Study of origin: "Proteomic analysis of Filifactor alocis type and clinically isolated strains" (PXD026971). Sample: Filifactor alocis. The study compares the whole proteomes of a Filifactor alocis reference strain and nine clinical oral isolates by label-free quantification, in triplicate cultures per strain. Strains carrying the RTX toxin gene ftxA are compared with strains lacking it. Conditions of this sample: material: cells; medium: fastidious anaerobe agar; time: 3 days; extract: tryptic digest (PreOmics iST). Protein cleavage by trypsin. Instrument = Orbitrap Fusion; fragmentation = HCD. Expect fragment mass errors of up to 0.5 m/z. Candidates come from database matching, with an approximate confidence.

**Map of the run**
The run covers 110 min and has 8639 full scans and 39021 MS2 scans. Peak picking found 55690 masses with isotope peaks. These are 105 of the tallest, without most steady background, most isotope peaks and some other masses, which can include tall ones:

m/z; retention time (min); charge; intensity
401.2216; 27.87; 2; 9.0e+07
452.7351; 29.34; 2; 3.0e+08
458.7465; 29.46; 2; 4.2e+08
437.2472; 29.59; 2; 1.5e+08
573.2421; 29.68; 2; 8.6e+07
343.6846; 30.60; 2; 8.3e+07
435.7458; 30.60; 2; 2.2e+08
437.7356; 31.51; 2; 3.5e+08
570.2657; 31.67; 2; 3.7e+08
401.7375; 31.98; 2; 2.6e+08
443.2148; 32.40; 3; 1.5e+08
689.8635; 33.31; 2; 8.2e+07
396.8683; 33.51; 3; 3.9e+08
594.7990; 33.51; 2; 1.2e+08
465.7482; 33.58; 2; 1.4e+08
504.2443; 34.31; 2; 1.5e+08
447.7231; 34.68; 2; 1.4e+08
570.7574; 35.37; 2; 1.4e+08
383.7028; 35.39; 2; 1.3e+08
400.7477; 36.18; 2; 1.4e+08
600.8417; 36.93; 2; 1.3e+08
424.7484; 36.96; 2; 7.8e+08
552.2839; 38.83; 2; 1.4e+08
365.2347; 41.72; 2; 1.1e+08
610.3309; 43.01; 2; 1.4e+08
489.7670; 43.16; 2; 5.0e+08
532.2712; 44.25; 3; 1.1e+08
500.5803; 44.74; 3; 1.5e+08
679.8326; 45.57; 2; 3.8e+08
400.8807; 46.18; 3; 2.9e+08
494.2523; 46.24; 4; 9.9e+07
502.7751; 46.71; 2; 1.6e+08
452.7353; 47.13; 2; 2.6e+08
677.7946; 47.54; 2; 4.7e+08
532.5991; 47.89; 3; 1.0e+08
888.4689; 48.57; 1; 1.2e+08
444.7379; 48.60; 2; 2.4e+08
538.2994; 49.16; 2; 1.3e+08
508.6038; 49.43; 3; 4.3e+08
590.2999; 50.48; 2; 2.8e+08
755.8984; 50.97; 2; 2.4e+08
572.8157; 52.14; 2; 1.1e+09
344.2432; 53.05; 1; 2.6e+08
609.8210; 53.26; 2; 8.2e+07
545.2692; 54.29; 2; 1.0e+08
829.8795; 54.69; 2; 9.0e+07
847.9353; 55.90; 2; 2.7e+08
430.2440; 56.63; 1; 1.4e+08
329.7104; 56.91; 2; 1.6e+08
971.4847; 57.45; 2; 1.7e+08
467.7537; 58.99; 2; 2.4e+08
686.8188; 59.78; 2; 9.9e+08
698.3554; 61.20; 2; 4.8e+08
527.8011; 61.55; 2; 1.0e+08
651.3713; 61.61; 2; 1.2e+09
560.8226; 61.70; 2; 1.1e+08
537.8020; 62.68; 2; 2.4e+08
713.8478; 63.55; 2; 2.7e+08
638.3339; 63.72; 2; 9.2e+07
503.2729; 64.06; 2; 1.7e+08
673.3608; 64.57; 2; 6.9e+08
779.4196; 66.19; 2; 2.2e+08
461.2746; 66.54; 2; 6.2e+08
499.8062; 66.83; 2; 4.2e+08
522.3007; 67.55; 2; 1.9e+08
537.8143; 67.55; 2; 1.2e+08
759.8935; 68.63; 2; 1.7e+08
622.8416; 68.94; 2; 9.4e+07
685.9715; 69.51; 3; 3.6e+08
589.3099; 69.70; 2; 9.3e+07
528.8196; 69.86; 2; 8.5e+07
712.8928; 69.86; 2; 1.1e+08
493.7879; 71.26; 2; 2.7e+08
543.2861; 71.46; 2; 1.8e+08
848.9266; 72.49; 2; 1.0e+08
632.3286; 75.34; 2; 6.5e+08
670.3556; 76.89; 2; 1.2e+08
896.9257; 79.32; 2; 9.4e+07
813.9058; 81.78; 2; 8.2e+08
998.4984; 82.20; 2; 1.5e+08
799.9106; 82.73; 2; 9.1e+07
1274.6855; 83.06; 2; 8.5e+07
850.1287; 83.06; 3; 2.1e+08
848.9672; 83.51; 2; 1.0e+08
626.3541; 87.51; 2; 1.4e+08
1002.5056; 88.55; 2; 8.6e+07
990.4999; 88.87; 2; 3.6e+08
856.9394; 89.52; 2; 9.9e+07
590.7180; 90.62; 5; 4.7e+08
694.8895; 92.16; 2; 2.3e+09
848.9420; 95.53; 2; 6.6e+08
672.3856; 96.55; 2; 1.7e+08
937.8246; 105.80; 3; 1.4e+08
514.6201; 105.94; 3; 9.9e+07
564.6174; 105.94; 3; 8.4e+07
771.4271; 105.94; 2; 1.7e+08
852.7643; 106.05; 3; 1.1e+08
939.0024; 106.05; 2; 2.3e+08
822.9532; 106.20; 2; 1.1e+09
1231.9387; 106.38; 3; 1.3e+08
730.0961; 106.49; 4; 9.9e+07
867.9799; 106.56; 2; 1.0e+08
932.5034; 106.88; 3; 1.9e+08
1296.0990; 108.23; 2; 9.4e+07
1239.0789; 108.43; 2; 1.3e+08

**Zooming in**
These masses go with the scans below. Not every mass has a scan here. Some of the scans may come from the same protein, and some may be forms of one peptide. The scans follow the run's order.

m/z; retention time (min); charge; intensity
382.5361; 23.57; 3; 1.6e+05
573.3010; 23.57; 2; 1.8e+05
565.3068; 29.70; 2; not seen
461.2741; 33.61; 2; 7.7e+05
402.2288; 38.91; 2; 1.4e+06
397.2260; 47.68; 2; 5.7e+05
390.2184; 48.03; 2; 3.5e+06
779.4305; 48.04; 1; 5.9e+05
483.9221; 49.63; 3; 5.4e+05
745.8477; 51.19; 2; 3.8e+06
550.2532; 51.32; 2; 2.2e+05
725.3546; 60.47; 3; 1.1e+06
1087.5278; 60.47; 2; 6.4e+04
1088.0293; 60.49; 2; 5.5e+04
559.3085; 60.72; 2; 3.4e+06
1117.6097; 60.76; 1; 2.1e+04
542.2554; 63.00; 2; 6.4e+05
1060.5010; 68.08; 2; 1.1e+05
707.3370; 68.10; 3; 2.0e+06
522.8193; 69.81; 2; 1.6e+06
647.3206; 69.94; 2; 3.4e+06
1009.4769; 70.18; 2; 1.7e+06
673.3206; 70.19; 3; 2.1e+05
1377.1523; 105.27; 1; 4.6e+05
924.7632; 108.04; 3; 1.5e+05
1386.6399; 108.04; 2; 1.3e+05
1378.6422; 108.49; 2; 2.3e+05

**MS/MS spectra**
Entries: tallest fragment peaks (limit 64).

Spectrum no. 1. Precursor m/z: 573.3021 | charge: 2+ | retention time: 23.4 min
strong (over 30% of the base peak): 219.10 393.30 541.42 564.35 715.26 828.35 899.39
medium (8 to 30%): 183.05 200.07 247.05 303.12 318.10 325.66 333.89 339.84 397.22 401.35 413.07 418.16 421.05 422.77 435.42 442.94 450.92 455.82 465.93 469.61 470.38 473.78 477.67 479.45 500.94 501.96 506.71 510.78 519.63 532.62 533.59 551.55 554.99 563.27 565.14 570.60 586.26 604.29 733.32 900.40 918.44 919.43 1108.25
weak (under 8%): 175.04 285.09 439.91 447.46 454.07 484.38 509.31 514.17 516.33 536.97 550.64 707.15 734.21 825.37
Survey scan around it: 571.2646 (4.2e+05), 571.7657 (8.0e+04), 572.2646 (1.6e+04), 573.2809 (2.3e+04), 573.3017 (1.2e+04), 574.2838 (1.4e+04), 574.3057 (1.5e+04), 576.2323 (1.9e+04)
Peak assignments:
200.07  y2-H2O
219.10  a2
247.05  b2
318.10  b3
413.07  b4-H2O
454.07  y4-NH3
564.35  precursor-H2O²⁺
586.26  y5
715.26  y6
828.35  y7
899.39  y8
900.40  y8 13C
Top candidate: M[Oxidation]VAIEDRPAK, probability 90%
Source protein: Trigger factor (tig, D6GU56)

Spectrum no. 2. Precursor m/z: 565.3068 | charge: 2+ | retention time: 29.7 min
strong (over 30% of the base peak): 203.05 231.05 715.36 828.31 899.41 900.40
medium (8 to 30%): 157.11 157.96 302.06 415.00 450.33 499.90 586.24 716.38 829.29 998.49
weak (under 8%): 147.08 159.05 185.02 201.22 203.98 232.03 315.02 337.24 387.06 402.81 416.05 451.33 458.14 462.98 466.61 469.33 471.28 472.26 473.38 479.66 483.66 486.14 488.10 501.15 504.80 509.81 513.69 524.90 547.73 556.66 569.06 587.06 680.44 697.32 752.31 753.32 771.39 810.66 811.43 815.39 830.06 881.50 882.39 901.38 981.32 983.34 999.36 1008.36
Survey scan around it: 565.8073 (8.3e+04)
Relative to scan 1, the neutral mass is about 15.99 Da lighter. Recurring here: that scan's y5, y6, y7 and y8. Shifted by that mass: scan 1's b2 to 231.05, b3 to 302.06.
Peak assignments:
147.08  y1
203.05  a2
231.05  b2
302.06  b3
415.00  y7²⁺ or b4
450.33  y8²⁺
471.28  y4
499.90  y9²⁺
586.24  y5
587.06  y5 13C
697.32  y6-H2O
715.36  y6
716.38  y6 13C
815.39  b7
828.31  y7
829.29  y7 13C
881.50  y8-H2O
882.39  y8-NH3
899.41  y8
900.40  y8 13C
983.34  b9
998.49  y9
999.36  y9 13C
Top candidate: MVAIEDRPAK, probability 99%
Source protein: Trigger factor (tig, D6GU56)

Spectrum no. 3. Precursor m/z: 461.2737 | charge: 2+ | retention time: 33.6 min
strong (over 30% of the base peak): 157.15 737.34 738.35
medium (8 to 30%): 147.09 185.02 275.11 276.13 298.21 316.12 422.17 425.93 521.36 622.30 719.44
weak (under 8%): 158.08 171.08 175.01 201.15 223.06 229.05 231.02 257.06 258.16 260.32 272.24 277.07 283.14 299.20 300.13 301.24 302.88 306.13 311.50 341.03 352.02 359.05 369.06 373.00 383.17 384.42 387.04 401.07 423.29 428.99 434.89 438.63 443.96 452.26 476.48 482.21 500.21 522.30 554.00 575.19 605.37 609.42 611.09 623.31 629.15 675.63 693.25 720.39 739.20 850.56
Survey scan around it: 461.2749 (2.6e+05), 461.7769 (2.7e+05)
Peak assignments:
147.09  y1
157.15  a2
185.02  b2
257.06  y2-H2O
275.11  y2
300.13  b3
383.17  b4-H2O
401.07  b4
422.17  y3
423.29  y3 13C
425.93  y7²⁺
452.26  precursor-H2O²⁺
482.21  b5-H2O
500.21  b5
521.36  y4
522.30  y4 13C
605.37  y5-NH3
622.30  y5
623.31  y5 13C
737.34  y6
738.35  y6 13C
850.56  y7
Top candidate: AIDTVFKK, probability 99%
Source protein: Trigger factor (tig, D6GU56)

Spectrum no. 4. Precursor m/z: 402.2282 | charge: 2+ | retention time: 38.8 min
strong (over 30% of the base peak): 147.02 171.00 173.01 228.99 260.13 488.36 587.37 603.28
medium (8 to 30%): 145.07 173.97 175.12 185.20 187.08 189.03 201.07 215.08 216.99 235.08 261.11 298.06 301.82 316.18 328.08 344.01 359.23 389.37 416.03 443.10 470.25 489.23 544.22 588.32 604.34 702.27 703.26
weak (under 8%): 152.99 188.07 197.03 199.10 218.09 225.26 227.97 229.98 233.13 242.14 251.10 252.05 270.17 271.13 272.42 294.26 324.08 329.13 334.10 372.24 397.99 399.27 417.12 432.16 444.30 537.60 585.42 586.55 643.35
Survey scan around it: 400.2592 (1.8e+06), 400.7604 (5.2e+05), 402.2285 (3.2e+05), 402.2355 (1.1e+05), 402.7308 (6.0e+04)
Peak assignments:
147.02  y1
189.03  a2
199.10  b2-H2O
216.99  b2
242.14  y2-H2O
260.13  y2
294.26  y5²⁺
298.06  b3-H2O
316.18  b3
359.23  y3
470.25  y4-H2O
488.36  y4
489.23  y4 13C
544.22  b5
587.37  y5
588.32  y5 13C
702.27  y6
Top candidate: TDVEVLK, probability 95%
Source protein: Trigger factor (tig, D6GU56)

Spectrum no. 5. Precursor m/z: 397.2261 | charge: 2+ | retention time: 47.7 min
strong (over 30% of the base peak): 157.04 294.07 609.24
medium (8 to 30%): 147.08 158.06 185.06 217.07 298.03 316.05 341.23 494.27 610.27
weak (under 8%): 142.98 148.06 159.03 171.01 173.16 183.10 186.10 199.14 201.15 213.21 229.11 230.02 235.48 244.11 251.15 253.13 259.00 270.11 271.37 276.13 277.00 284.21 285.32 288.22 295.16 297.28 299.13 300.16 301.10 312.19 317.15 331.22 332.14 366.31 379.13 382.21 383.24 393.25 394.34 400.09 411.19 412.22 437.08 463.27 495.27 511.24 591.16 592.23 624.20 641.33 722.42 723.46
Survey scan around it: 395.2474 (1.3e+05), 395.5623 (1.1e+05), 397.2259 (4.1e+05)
Against scan 3, the neutral mass is about 128.10 Da lighter. The peaks in common include scan 3's b2, b3 and y1. Moved by the same mass: scan 3's y3 to 294.07 (y2 here), y4 to 393.25 (y3 here), y5 to 494.27 (y4 here), y6 to 609.24 (y5 here), y7 to 722.42 (y6 here).
Peak assignments:
147.08  y1
157.04  a2
185.06  b2
276.13  y2-H2O
294.07  y2
300.16  b3
393.25  y3
394.34  y3 13C
494.27  y4
609.24  y5
610.27  y5 13C
722.42  y6
723.46  y6 13C
Top candidate: AIDTVFK, probability 99%
Source protein: Trigger factor (tig, D6GU56)

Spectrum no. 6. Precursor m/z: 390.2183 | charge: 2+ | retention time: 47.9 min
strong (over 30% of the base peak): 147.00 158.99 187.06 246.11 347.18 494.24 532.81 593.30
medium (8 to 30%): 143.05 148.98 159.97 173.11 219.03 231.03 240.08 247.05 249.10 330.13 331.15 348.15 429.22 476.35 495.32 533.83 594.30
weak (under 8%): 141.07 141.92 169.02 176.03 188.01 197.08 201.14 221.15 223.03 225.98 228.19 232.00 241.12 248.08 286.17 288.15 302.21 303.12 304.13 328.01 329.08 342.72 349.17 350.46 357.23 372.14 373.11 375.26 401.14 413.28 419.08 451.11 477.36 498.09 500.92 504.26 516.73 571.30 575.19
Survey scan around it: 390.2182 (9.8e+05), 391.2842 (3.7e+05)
Peak assignments:
147.00  y1
158.99  a2
169.02  b2-H2O
187.06  b2
246.11  y2
286.17  b3
330.13  y3-NH3
347.18  y3
494.24  y4
495.32  y4 13C
593.30  y5
594.30  y5 13C
Top candidate: DAVFTVK, probability 99%
Source protein: Trigger factor (tig, D6GU56)

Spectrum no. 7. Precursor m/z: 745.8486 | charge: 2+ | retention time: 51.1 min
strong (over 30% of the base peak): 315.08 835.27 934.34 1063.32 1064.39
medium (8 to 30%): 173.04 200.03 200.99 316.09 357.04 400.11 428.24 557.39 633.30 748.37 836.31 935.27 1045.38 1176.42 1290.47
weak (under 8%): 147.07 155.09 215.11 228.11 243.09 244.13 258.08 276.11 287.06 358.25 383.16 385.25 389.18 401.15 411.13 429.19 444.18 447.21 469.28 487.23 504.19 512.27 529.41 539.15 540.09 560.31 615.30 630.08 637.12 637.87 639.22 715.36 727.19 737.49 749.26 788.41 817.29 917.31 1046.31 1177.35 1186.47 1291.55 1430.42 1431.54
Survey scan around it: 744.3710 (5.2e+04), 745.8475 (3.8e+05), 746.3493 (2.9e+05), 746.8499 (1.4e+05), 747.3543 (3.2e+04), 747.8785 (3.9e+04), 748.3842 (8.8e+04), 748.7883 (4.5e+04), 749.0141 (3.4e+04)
Peak assignments:
147.07  y1
173.04  a2
200.99  b2
258.08  y2-H2O
276.11  y2
287.06  a3
315.08  b3
389.18  y3
400.11  a4
411.13  b4-NH3
428.24  b4
429.19  b4 13C
487.23  y4-NH3
504.19  y4
539.15  b5-H2O
540.09  b5-NH3
557.39  b5
615.30  y5-H2O
633.30  y5
639.22  b6-NH3
715.36  a7
748.37  y6
749.26  y6 13C
817.29  y7-H2O
835.27  y7
836.31  y7 13C
917.31  y8-NH3
934.34  y8
935.27  y8 13C
1045.38  y9-H2O
1063.32  y9
1064.39  y9 13C
1176.42  y10
1177.35  y10 13C
1290.47  y11
1291.55  y11 13C
Top candidate: AENIEVSDEDLEK, probability 99%
Source protein: Trigger factor (tig, D6GU56)

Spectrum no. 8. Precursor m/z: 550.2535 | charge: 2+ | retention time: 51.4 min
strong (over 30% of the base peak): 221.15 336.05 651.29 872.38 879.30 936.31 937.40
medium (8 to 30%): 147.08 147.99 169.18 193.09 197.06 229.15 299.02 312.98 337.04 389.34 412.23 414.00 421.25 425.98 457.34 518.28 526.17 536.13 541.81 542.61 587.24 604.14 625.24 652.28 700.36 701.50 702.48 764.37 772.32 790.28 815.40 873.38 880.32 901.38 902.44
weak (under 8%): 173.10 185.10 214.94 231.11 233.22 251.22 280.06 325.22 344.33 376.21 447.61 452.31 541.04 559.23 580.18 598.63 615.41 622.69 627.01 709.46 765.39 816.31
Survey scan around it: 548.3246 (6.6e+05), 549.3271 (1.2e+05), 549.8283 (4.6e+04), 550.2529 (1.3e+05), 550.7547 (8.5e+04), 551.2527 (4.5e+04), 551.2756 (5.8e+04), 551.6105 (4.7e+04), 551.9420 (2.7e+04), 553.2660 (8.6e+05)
Peak assignments:
147.08  y1
193.09  a2
221.15  b2
336.05  b3
389.34  y3
518.28  y4-H2O
536.13  y4
651.29  y5
652.28  y5 13C
764.37  y6
765.39  y6 13C
879.30  y7
880.32  y7 13C
936.31  y8
937.40  y8 13C
Top candidate: YGDLDM[Oxidation]LEK, probability 99%
Source protein: Tetratricopeptide repeat protein (HMPREF0389_01122, D6GQZ4)

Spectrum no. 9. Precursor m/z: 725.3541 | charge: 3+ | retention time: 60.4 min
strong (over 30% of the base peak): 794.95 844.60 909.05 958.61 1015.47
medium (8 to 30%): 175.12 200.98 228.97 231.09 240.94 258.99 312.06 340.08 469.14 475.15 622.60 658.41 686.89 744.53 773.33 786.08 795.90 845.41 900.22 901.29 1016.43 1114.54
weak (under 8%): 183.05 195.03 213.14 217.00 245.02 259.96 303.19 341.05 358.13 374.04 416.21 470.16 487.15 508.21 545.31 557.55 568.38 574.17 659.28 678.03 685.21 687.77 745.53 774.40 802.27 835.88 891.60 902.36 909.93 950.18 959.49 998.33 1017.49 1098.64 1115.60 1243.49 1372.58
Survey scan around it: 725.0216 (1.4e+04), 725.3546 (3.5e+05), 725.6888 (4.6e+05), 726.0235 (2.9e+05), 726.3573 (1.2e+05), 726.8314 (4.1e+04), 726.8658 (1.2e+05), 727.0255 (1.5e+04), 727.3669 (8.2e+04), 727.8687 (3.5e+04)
Peak assignments:
175.12  y1
231.09  a2
240.94  b2-H2O
258.99  b2
303.19  y2
340.08  b3-H2O
358.13  b3
416.21  y3
469.14  b4-H2O
470.16  b4-H2O 13C
487.15  b4
508.21  y8²⁺
545.31  y4
622.60  y10²⁺
658.41  y5
659.28  y5 13C
686.89  y11²⁺
744.53  y12²⁺
773.33  y6
774.40  y6 13C
786.08  y13-H2O²⁺
794.95  y13²⁺
802.27  b7
844.60  y14²⁺
900.22  y15-H2O²⁺ or y15-NH3²⁺
909.05  y15²⁺
958.61  y16²⁺
1015.47  y8
1016.43  y8 13C
1114.54  y9
1115.60  y9 13C
1243.49  y10
1372.58  y11
Top candidate: EEVEVTDEEVNQDLEIKR, probability 99%
Source protein: Trigger factor (tig, D6GU56)

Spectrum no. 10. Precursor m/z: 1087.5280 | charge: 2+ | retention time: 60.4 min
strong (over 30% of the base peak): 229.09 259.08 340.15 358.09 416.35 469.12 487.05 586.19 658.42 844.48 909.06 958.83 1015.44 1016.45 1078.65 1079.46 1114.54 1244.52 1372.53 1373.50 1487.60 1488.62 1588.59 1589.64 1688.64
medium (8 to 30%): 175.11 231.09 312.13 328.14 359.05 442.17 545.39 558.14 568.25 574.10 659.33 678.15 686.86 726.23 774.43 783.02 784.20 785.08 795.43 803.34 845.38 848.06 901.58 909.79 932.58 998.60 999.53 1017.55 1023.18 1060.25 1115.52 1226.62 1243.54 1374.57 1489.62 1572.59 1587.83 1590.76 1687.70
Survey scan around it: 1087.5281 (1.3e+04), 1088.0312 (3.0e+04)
Same neutral mass as scan 9, in a different charge state and at about the same time. Recurring here: that scan's y8, y9, y10, y11, y11²⁺, y14²⁺, y15²⁺ and y16²⁺.
Peak assignments:
175.11  y1
231.09  a2
259.08  b2
340.15  b3-H2O
358.09  b3
416.35  y3
469.12  b4-H2O
487.05  b4
545.39  y4
558.14  a5 or y9²⁺
568.25  b5-H2O
586.19  b5
658.42  y5
686.86  y11²⁺
774.43  a7
844.48  y14²⁺
901.58  y7
909.06  y15²⁺
958.83  y16²⁺
1015.44  y8
1016.45  y8 13C
1023.18  y17²⁺
1060.25  b9
1078.65  precursor-H2O²⁺
1114.54  y9
1115.52  y9 13C
1226.62  y10-NH3
1243.54  y10
1372.53  y11
1373.50  y11 13C
1487.60  y12
1588.59  y13
1589.64  y13 13C
1687.70  y14
Top candidate: EEVEVTDEEVNQDLEIKR, probability 99%
Source protein: Trigger factor (tig, D6GU56)

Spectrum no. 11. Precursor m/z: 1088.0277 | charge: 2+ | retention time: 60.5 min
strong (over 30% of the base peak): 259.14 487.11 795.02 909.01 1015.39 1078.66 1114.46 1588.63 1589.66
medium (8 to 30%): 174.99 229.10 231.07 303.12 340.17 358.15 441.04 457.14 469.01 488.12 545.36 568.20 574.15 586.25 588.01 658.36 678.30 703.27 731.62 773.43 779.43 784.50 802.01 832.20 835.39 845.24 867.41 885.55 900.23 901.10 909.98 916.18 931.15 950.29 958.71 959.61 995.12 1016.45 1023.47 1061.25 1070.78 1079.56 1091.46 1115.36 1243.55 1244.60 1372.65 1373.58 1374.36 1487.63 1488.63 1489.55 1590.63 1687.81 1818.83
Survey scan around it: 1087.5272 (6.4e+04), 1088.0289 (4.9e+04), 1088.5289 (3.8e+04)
Peak assignments:
174.99  y1
231.07  a2
259.14  b2
303.12  y2
340.17  b3-H2O
358.15  b3
469.01  b4-H2O
487.11  b4
488.12  b4 13C
545.36  y4
568.20  b5-H2O
586.25  b5
658.36  y5
773.43  y6
795.02  y13²⁺
802.01  b7
909.01  y15²⁺
931.15  b8
958.71  y16²⁺
1015.39  y8
1016.45  y8 13C
1078.66  precursor-H2O²⁺
1114.46  y9
1115.36  y9 13C
1243.55  y10
1244.60  y10 13C
1372.65  y11
1487.63  y12
1588.63  y13
1589.66  y13 13C
1687.81  y14
Top candidate: EEVEVTDEEVNQDLEIKR isolated at M+1, probability 99%
Source protein: Trigger factor (tig, D6GU56)

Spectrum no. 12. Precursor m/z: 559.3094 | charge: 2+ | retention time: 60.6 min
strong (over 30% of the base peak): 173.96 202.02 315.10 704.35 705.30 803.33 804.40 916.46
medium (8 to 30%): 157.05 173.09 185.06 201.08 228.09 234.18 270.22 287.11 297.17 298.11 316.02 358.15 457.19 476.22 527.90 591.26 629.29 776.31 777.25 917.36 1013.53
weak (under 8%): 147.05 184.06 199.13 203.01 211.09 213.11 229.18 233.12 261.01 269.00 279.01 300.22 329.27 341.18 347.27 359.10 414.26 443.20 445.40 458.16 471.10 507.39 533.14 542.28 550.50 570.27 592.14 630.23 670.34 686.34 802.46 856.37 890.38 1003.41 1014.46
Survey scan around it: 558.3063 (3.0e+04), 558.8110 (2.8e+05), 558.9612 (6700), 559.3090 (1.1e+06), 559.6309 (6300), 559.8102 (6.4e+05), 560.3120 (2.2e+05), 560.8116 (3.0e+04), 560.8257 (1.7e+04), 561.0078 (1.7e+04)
Peak assignments:
147.05  y1
173.96  a2
184.06  b2-H2O
185.06  b2-NH3
202.02  b2
234.18  y2
287.11  a3
297.17  b3-H2O
315.10  b3
329.27  y3-H2O
347.27  y3
414.26  b4
476.22  y4
591.26  y5
592.14  y5 13C
686.34  y6-H2O
704.35  y6
705.30  y6 13C
803.33  y7
804.40  y7 13C
916.46  y8
917.36  y8 13C
Top candidate: NSLVLDEISK, probability 99%
Source protein: Trigger factor (tig, D6GU56)

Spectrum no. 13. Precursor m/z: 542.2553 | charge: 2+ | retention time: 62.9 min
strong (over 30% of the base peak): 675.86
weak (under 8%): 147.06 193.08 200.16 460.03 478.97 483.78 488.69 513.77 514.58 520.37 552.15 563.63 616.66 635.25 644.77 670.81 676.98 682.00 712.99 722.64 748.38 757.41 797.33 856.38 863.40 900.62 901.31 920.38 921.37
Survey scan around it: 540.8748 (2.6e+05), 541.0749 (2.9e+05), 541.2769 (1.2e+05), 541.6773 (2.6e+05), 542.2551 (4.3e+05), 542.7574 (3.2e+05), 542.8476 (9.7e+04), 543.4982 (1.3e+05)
Peak assignments:
147.06  y1
920.38  y8
921.37  y8 13C
Top candidate: YGDLDMLEK, probability 90%
Source protein: Tetratricopeptide repeat protein (HMPREF0389_01122, D6GQZ4)

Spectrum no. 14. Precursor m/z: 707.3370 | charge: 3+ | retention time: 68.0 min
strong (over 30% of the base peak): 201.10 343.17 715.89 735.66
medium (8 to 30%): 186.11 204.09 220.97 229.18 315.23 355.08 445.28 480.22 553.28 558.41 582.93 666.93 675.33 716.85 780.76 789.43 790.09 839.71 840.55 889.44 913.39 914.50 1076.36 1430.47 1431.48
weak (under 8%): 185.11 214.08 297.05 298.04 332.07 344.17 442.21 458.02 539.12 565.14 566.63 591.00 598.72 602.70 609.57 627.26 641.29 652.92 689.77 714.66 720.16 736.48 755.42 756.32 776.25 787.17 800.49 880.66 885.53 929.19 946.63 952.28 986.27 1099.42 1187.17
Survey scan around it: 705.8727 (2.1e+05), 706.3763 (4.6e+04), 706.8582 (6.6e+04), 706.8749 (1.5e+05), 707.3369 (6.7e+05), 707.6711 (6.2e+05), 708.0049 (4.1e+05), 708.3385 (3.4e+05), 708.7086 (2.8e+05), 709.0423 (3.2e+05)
Peak assignments:
186.11  y2-H2O
201.10  a2
204.09  y2
229.18  b2
315.23  a3 or y3-NH3
332.07  y3
343.17  b3
442.21  b4
445.28  y4
602.70  y10²⁺
715.89  y12²⁺
776.25  y7
787.17  b7
789.43  y13²⁺
839.71  y14²⁺
889.44  y15²⁺
913.39  y8
914.50  y8 13C
946.63  y16²⁺
1076.36  y9
1430.47  y12
Top candidate: DINVTFPEQYHSEDLQGK, probability 99%
Source protein: Trigger factor (tig, D6GU56)

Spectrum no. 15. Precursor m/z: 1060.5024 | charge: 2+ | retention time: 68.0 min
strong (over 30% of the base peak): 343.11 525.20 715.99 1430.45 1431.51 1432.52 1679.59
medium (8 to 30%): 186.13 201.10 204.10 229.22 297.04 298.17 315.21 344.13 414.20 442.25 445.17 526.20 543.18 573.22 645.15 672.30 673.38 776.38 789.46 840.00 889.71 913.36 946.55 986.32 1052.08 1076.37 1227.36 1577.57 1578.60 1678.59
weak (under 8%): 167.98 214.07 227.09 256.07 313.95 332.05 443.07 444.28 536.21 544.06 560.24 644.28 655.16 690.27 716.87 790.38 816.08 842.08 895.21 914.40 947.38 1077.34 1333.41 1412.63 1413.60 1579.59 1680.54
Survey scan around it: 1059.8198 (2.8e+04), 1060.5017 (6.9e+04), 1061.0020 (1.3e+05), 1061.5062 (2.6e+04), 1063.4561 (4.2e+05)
The same neutral mass as scan 14, in a different charge state and at about the same time. Shared peaks include scan 14's y8, y9, y12, y12²⁺, y13²⁺, y14²⁺, y15²⁺ and y16²⁺.
Peak assignments:
186.13  y2-H2O
201.10  a2
204.10  y2
229.22  b2
315.21  a3 or y3-NH3
332.05  y3
343.11  b3
414.20  a4
442.25  b4
443.07  b4 13C
445.17  y4
525.20  b5-H2O
543.18  b5
544.06  b5 13C
560.24  y5
672.30  b6-H2O or y6-NH3
690.27  b6
715.99  y12²⁺
776.38  y7
789.46  y13²⁺
840.00  y14²⁺
889.71  y15²⁺
913.36  y8
914.40  y8 13C
946.55  y16²⁺
1076.37  y9
1077.34  y9 13C
1333.41  y11
1412.63  y12-H2O
1430.45  y12
1577.57  y13
1578.60  y13 13C
1678.59  y14
Top candidate: DINVTFPEQYHSEDLQGK, probability 99%
Source protein: Trigger factor (tig, D6GU56)

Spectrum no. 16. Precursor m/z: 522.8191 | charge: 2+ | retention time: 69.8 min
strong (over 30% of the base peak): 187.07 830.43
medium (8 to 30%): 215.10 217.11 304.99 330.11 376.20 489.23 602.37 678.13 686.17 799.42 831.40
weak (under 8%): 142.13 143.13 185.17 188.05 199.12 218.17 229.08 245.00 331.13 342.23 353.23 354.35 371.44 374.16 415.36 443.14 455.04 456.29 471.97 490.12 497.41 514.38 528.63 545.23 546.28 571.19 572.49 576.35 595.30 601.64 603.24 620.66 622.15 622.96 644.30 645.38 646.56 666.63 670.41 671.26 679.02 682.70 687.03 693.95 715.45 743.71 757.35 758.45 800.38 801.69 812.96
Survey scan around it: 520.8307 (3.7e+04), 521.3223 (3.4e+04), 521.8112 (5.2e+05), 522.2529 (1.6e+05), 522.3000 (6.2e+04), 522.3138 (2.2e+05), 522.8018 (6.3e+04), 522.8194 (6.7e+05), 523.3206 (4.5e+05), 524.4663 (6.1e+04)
Peak assignments:
187.07  a2
215.10  b2
304.99  y3
330.11  b3
376.20  y4
443.14  b4
489.23  y5
490.12  y5 13C
602.37  y6
603.24  y6 13C
715.45  y7
799.42  a8
830.43  y8
831.40  y8 13C
Top candidate: TIDLLIASAK, probability 99%
Source protein: Trigger factor (tig, D6GU56)

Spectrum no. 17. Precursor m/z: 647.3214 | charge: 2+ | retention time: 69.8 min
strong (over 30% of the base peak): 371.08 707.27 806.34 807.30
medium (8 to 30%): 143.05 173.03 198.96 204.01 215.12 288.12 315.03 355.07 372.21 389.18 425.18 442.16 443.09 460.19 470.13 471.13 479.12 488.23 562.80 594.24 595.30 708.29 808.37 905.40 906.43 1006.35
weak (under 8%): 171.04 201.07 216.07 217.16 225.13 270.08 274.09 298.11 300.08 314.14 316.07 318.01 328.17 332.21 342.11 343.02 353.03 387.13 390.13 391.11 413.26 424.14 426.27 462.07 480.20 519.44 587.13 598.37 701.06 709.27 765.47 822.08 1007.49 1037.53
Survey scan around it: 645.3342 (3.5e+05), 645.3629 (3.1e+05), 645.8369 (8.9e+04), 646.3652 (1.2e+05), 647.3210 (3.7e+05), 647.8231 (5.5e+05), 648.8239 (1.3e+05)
Peak assignments:
173.03  b2
204.01  y2
270.08  b3-H2O
288.12  b3
314.14  y3-H2O
315.03  y3-NH3
332.21  y3
371.08  b4-H2O
372.21  b4-H2O 13C
389.18  b4
390.13  b4 13C
460.19  a5
470.13  b5-H2O
471.13  b5-H2O 13C
479.12  y4
488.23  b5
587.13  b6
594.24  y5
595.30  y5 13C
707.27  y6
708.29  y6 13C
806.34  y7
807.30  y7 13C
905.40  y8
906.43  y8 13C
1006.35  y9
1007.49  y9 13C
Top candidate: DGDTVVIDFQGK, probability 99%
Source protein: Trigger factor (tig, D6GU56)

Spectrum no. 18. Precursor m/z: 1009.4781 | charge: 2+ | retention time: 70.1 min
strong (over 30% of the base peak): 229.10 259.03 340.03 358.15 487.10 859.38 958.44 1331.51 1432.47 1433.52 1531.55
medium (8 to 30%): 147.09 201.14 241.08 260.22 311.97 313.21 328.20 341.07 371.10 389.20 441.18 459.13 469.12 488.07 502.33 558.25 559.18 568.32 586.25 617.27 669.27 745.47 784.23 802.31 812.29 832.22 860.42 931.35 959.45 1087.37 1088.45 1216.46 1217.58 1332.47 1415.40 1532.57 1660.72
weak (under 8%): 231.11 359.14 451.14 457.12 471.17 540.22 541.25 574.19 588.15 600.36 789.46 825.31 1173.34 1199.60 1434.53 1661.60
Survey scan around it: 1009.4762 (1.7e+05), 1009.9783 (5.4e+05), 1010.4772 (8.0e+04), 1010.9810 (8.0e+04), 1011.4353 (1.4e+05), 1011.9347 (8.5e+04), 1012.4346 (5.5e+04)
Against scan 9, this peptide measures about 156.10 Da lighter. The peaks in common include that scan's b2, b3, b4 and b7. Shifted by that mass: scan 9's y2 to 147.09 (y1 here), y4 to 389.20 (y3 here), y5 to 502.33 (y4 here), y6 to 617.27 (y5 here), y8 to 859.38 (y7 here).
Peak assignments:
147.09  y1
231.11  a2
241.08  b2-H2O
259.03  b2
340.03  b3-H2O
358.15  b3
359.14  b3 13C
371.10  y3-H2O
389.20  y3
459.13  a4
469.12  b4-H2O
487.10  b4
502.33  y4
558.25  a5
568.32  b5-H2O
586.25  b5
617.27  y5
669.27  b6-H2O
745.47  y6
784.23  b7-H2O
802.31  b7
859.38  y7
860.42  y7 13C
931.35  b8
958.44  y8
959.45  y8 13C
1087.37  y9
1088.45  y9 13C
1199.60  y10-NH3
1216.46  y10
1217.58  y10 13C
1331.51  y11
1332.47  y11 13C
1432.47  y12
1433.52  y12 13C
1531.55  y13
1532.57  y13 13C
1660.72  y14
1661.60  y14 13C
Top candidate: EEVEVTDEEVNQDLEIK, probability 99%
Source protein: Trigger factor (tig, D6GU56)

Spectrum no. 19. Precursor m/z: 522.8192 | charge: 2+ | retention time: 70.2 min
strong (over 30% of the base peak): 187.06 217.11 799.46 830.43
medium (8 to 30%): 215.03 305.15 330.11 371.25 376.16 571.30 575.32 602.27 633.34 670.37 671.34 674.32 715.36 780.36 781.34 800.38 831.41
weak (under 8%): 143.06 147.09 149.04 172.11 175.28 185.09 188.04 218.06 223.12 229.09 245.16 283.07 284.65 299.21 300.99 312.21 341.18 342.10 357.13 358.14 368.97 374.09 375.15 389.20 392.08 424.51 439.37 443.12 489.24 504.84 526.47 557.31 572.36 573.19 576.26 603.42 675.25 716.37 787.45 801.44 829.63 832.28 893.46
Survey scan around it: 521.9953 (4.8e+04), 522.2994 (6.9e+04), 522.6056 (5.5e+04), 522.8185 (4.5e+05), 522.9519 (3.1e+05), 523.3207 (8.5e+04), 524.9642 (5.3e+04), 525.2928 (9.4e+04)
Same precursor as scan 16 and at about the same time. The peaks in common include that scan's b3, b4, y3, y4, y5, y6, y7 and y8.
Peak assignments:
147.09  y1
187.06  a2
215.03  b2
218.06  y2
305.15  y3
330.11  b3
376.16  y4
443.12  b4
489.24  y5
602.27  y6
603.42  y6 13C
715.36  y7
716.37  y7 13C
799.46  a8
830.43  y8
831.41  y8 13C
Top candidate: TIDLLIASAK, probability 99%
Source protein: Trigger factor (tig, D6GU56)

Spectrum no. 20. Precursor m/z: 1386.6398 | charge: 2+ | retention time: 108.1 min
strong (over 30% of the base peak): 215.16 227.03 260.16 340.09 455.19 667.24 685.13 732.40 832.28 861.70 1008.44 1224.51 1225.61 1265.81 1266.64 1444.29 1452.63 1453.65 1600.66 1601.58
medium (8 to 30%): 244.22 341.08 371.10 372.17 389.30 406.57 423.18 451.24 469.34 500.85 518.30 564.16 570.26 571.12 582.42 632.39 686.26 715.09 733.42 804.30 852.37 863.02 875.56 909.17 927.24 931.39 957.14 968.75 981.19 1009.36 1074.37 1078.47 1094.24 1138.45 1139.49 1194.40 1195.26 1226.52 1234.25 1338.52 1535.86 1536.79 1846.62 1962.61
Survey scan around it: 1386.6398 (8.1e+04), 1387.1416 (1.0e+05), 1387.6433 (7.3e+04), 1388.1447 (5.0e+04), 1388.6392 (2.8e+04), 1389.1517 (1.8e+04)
Peak assignments:
215.16  a2
260.16  y2
340.09  b3
371.10  y3-H2O
372.17  y3-NH3
389.30  y3
451.24  b4-H2O
469.34  b4
518.30  y4
564.16  b5-H2O
582.42  b5
732.40  y6
733.42  y6 13C
927.24  b8
981.19  y16²⁺
1008.44  y8
1009.36  y8 13C
1074.37  b9
1224.51  y10
1225.61  y10 13C
1265.81  y21²⁺
1452.63  y12
1453.65  y12 13C
Top candidate: ELPELDDDFVM[Oxidation]DISEFETLEELK, probability 99%
Source protein: Trigger factor (tig, D6GU56)

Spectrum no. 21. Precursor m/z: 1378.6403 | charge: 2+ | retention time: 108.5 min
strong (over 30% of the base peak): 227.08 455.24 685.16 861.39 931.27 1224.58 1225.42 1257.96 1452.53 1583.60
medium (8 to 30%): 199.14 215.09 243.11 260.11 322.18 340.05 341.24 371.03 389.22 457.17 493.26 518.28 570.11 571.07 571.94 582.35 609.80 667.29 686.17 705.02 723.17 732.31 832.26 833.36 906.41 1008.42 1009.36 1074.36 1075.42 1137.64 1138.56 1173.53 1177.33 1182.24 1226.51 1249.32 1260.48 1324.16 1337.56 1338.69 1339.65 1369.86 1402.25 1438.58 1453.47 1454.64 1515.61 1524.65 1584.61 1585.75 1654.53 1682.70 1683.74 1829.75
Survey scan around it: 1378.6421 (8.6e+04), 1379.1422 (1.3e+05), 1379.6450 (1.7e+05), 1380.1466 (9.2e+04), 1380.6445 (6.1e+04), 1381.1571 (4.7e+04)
Compared with scan 20, the neutral mass is about 16.00 Da lighter. Shared peaks include that scan's b9, y2, y3, y4, y6, y8, y10 and y12. Moved by the same mass, divided by the ion's charge: that scan's y21²⁺ to 1257.96.
Peak assignments:
215.09  a2
243.11  b2 or y2-NH3
260.11  y2
322.18  b3-H2O
340.05  b3
389.22  y3
518.28  y4
582.35  b5
732.31  y6
861.39  y7
1008.42  y8
1074.36  b9
1075.42  b9 13C
1173.53  b10
1224.58  y10
1225.42  y10 13C
1257.96  y21²⁺
1337.56  y11
1338.69  y11 13C
1369.86  precursor-H2O²⁺
1452.53  y12
1453.47  y12 13C
1583.60  y13
1584.61  y13 13C
1682.70  y14
1683.74  y14 13C
1829.75  y15
Top candidate: ELPELDDDFVMDISEFETLEELK, probability 99%
Source protein: Trigger factor (tig, D6GU56)

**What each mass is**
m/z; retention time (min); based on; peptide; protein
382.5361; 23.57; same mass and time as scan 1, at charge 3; M[Oxidation]VAIEDRPAK; tig
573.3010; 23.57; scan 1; M[Oxidation]VAIEDRPAK; tig
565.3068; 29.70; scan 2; MVAIEDRPAK; tig
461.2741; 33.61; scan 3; AIDTVFKK; tig
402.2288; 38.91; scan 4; TDVEVLK; tig
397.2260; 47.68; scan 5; AIDTVFK; tig
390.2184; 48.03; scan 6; DAVFTVK; tig
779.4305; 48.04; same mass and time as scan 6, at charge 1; DAVFTVK; tig
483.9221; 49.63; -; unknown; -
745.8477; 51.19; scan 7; AENIEVSDEDLEK; tig
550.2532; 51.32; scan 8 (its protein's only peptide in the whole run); YGDLDM[Oxidation]LEK; Tetratricopeptide repeat protein (D6GQZ4) (rests on one peptide)
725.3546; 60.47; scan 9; EEVEVTDEEVNQDLEIKR; tig
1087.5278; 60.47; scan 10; EEVEVTDEEVNQDLEIKR; tig
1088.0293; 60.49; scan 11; EEVEVTDEEVNQDLEIKR isolated at M+1; tig
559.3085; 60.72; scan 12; NSLVLDEISK; tig
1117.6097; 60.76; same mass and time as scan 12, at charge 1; NSLVLDEISK; tig
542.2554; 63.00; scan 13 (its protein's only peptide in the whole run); YGDLDMLEK; Tetratricopeptide repeat protein (D6GQZ4) (rests on one peptide)
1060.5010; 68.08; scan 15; DINVTFPEQYHSEDLQGK; tig
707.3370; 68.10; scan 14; DINVTFPEQYHSEDLQGK; tig
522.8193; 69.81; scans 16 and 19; TIDLLIASAK; tig
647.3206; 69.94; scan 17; DGDTVVIDFQGK; tig
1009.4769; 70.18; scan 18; EEVEVTDEEVNQDLEIK; tig
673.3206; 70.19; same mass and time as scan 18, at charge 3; EEVEVTDEEVNQDLEIK; tig
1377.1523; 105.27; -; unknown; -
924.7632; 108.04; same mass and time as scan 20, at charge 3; ELPELDDDFVM[Oxidation]DISEFETLEELK; tig
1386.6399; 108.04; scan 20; ELPELDDDFVM[Oxidation]DISEFETLEELK; tig
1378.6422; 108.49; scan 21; ELPELDDDFVMDISEFETLEELK; tig

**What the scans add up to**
- Scans 1, 2, 3, 4, 5, 6, 7, 9, 10, 11, 12, 14, 15, 16, 17, 18, 19, 20 and 21: 13 peptides of Trigger factor (tig, D6GU56). These scans cover residues 26-33, 129-146, 152-173, 214-238, 246-268, 358-380, 403-409 and 417-426 of its 426 residues.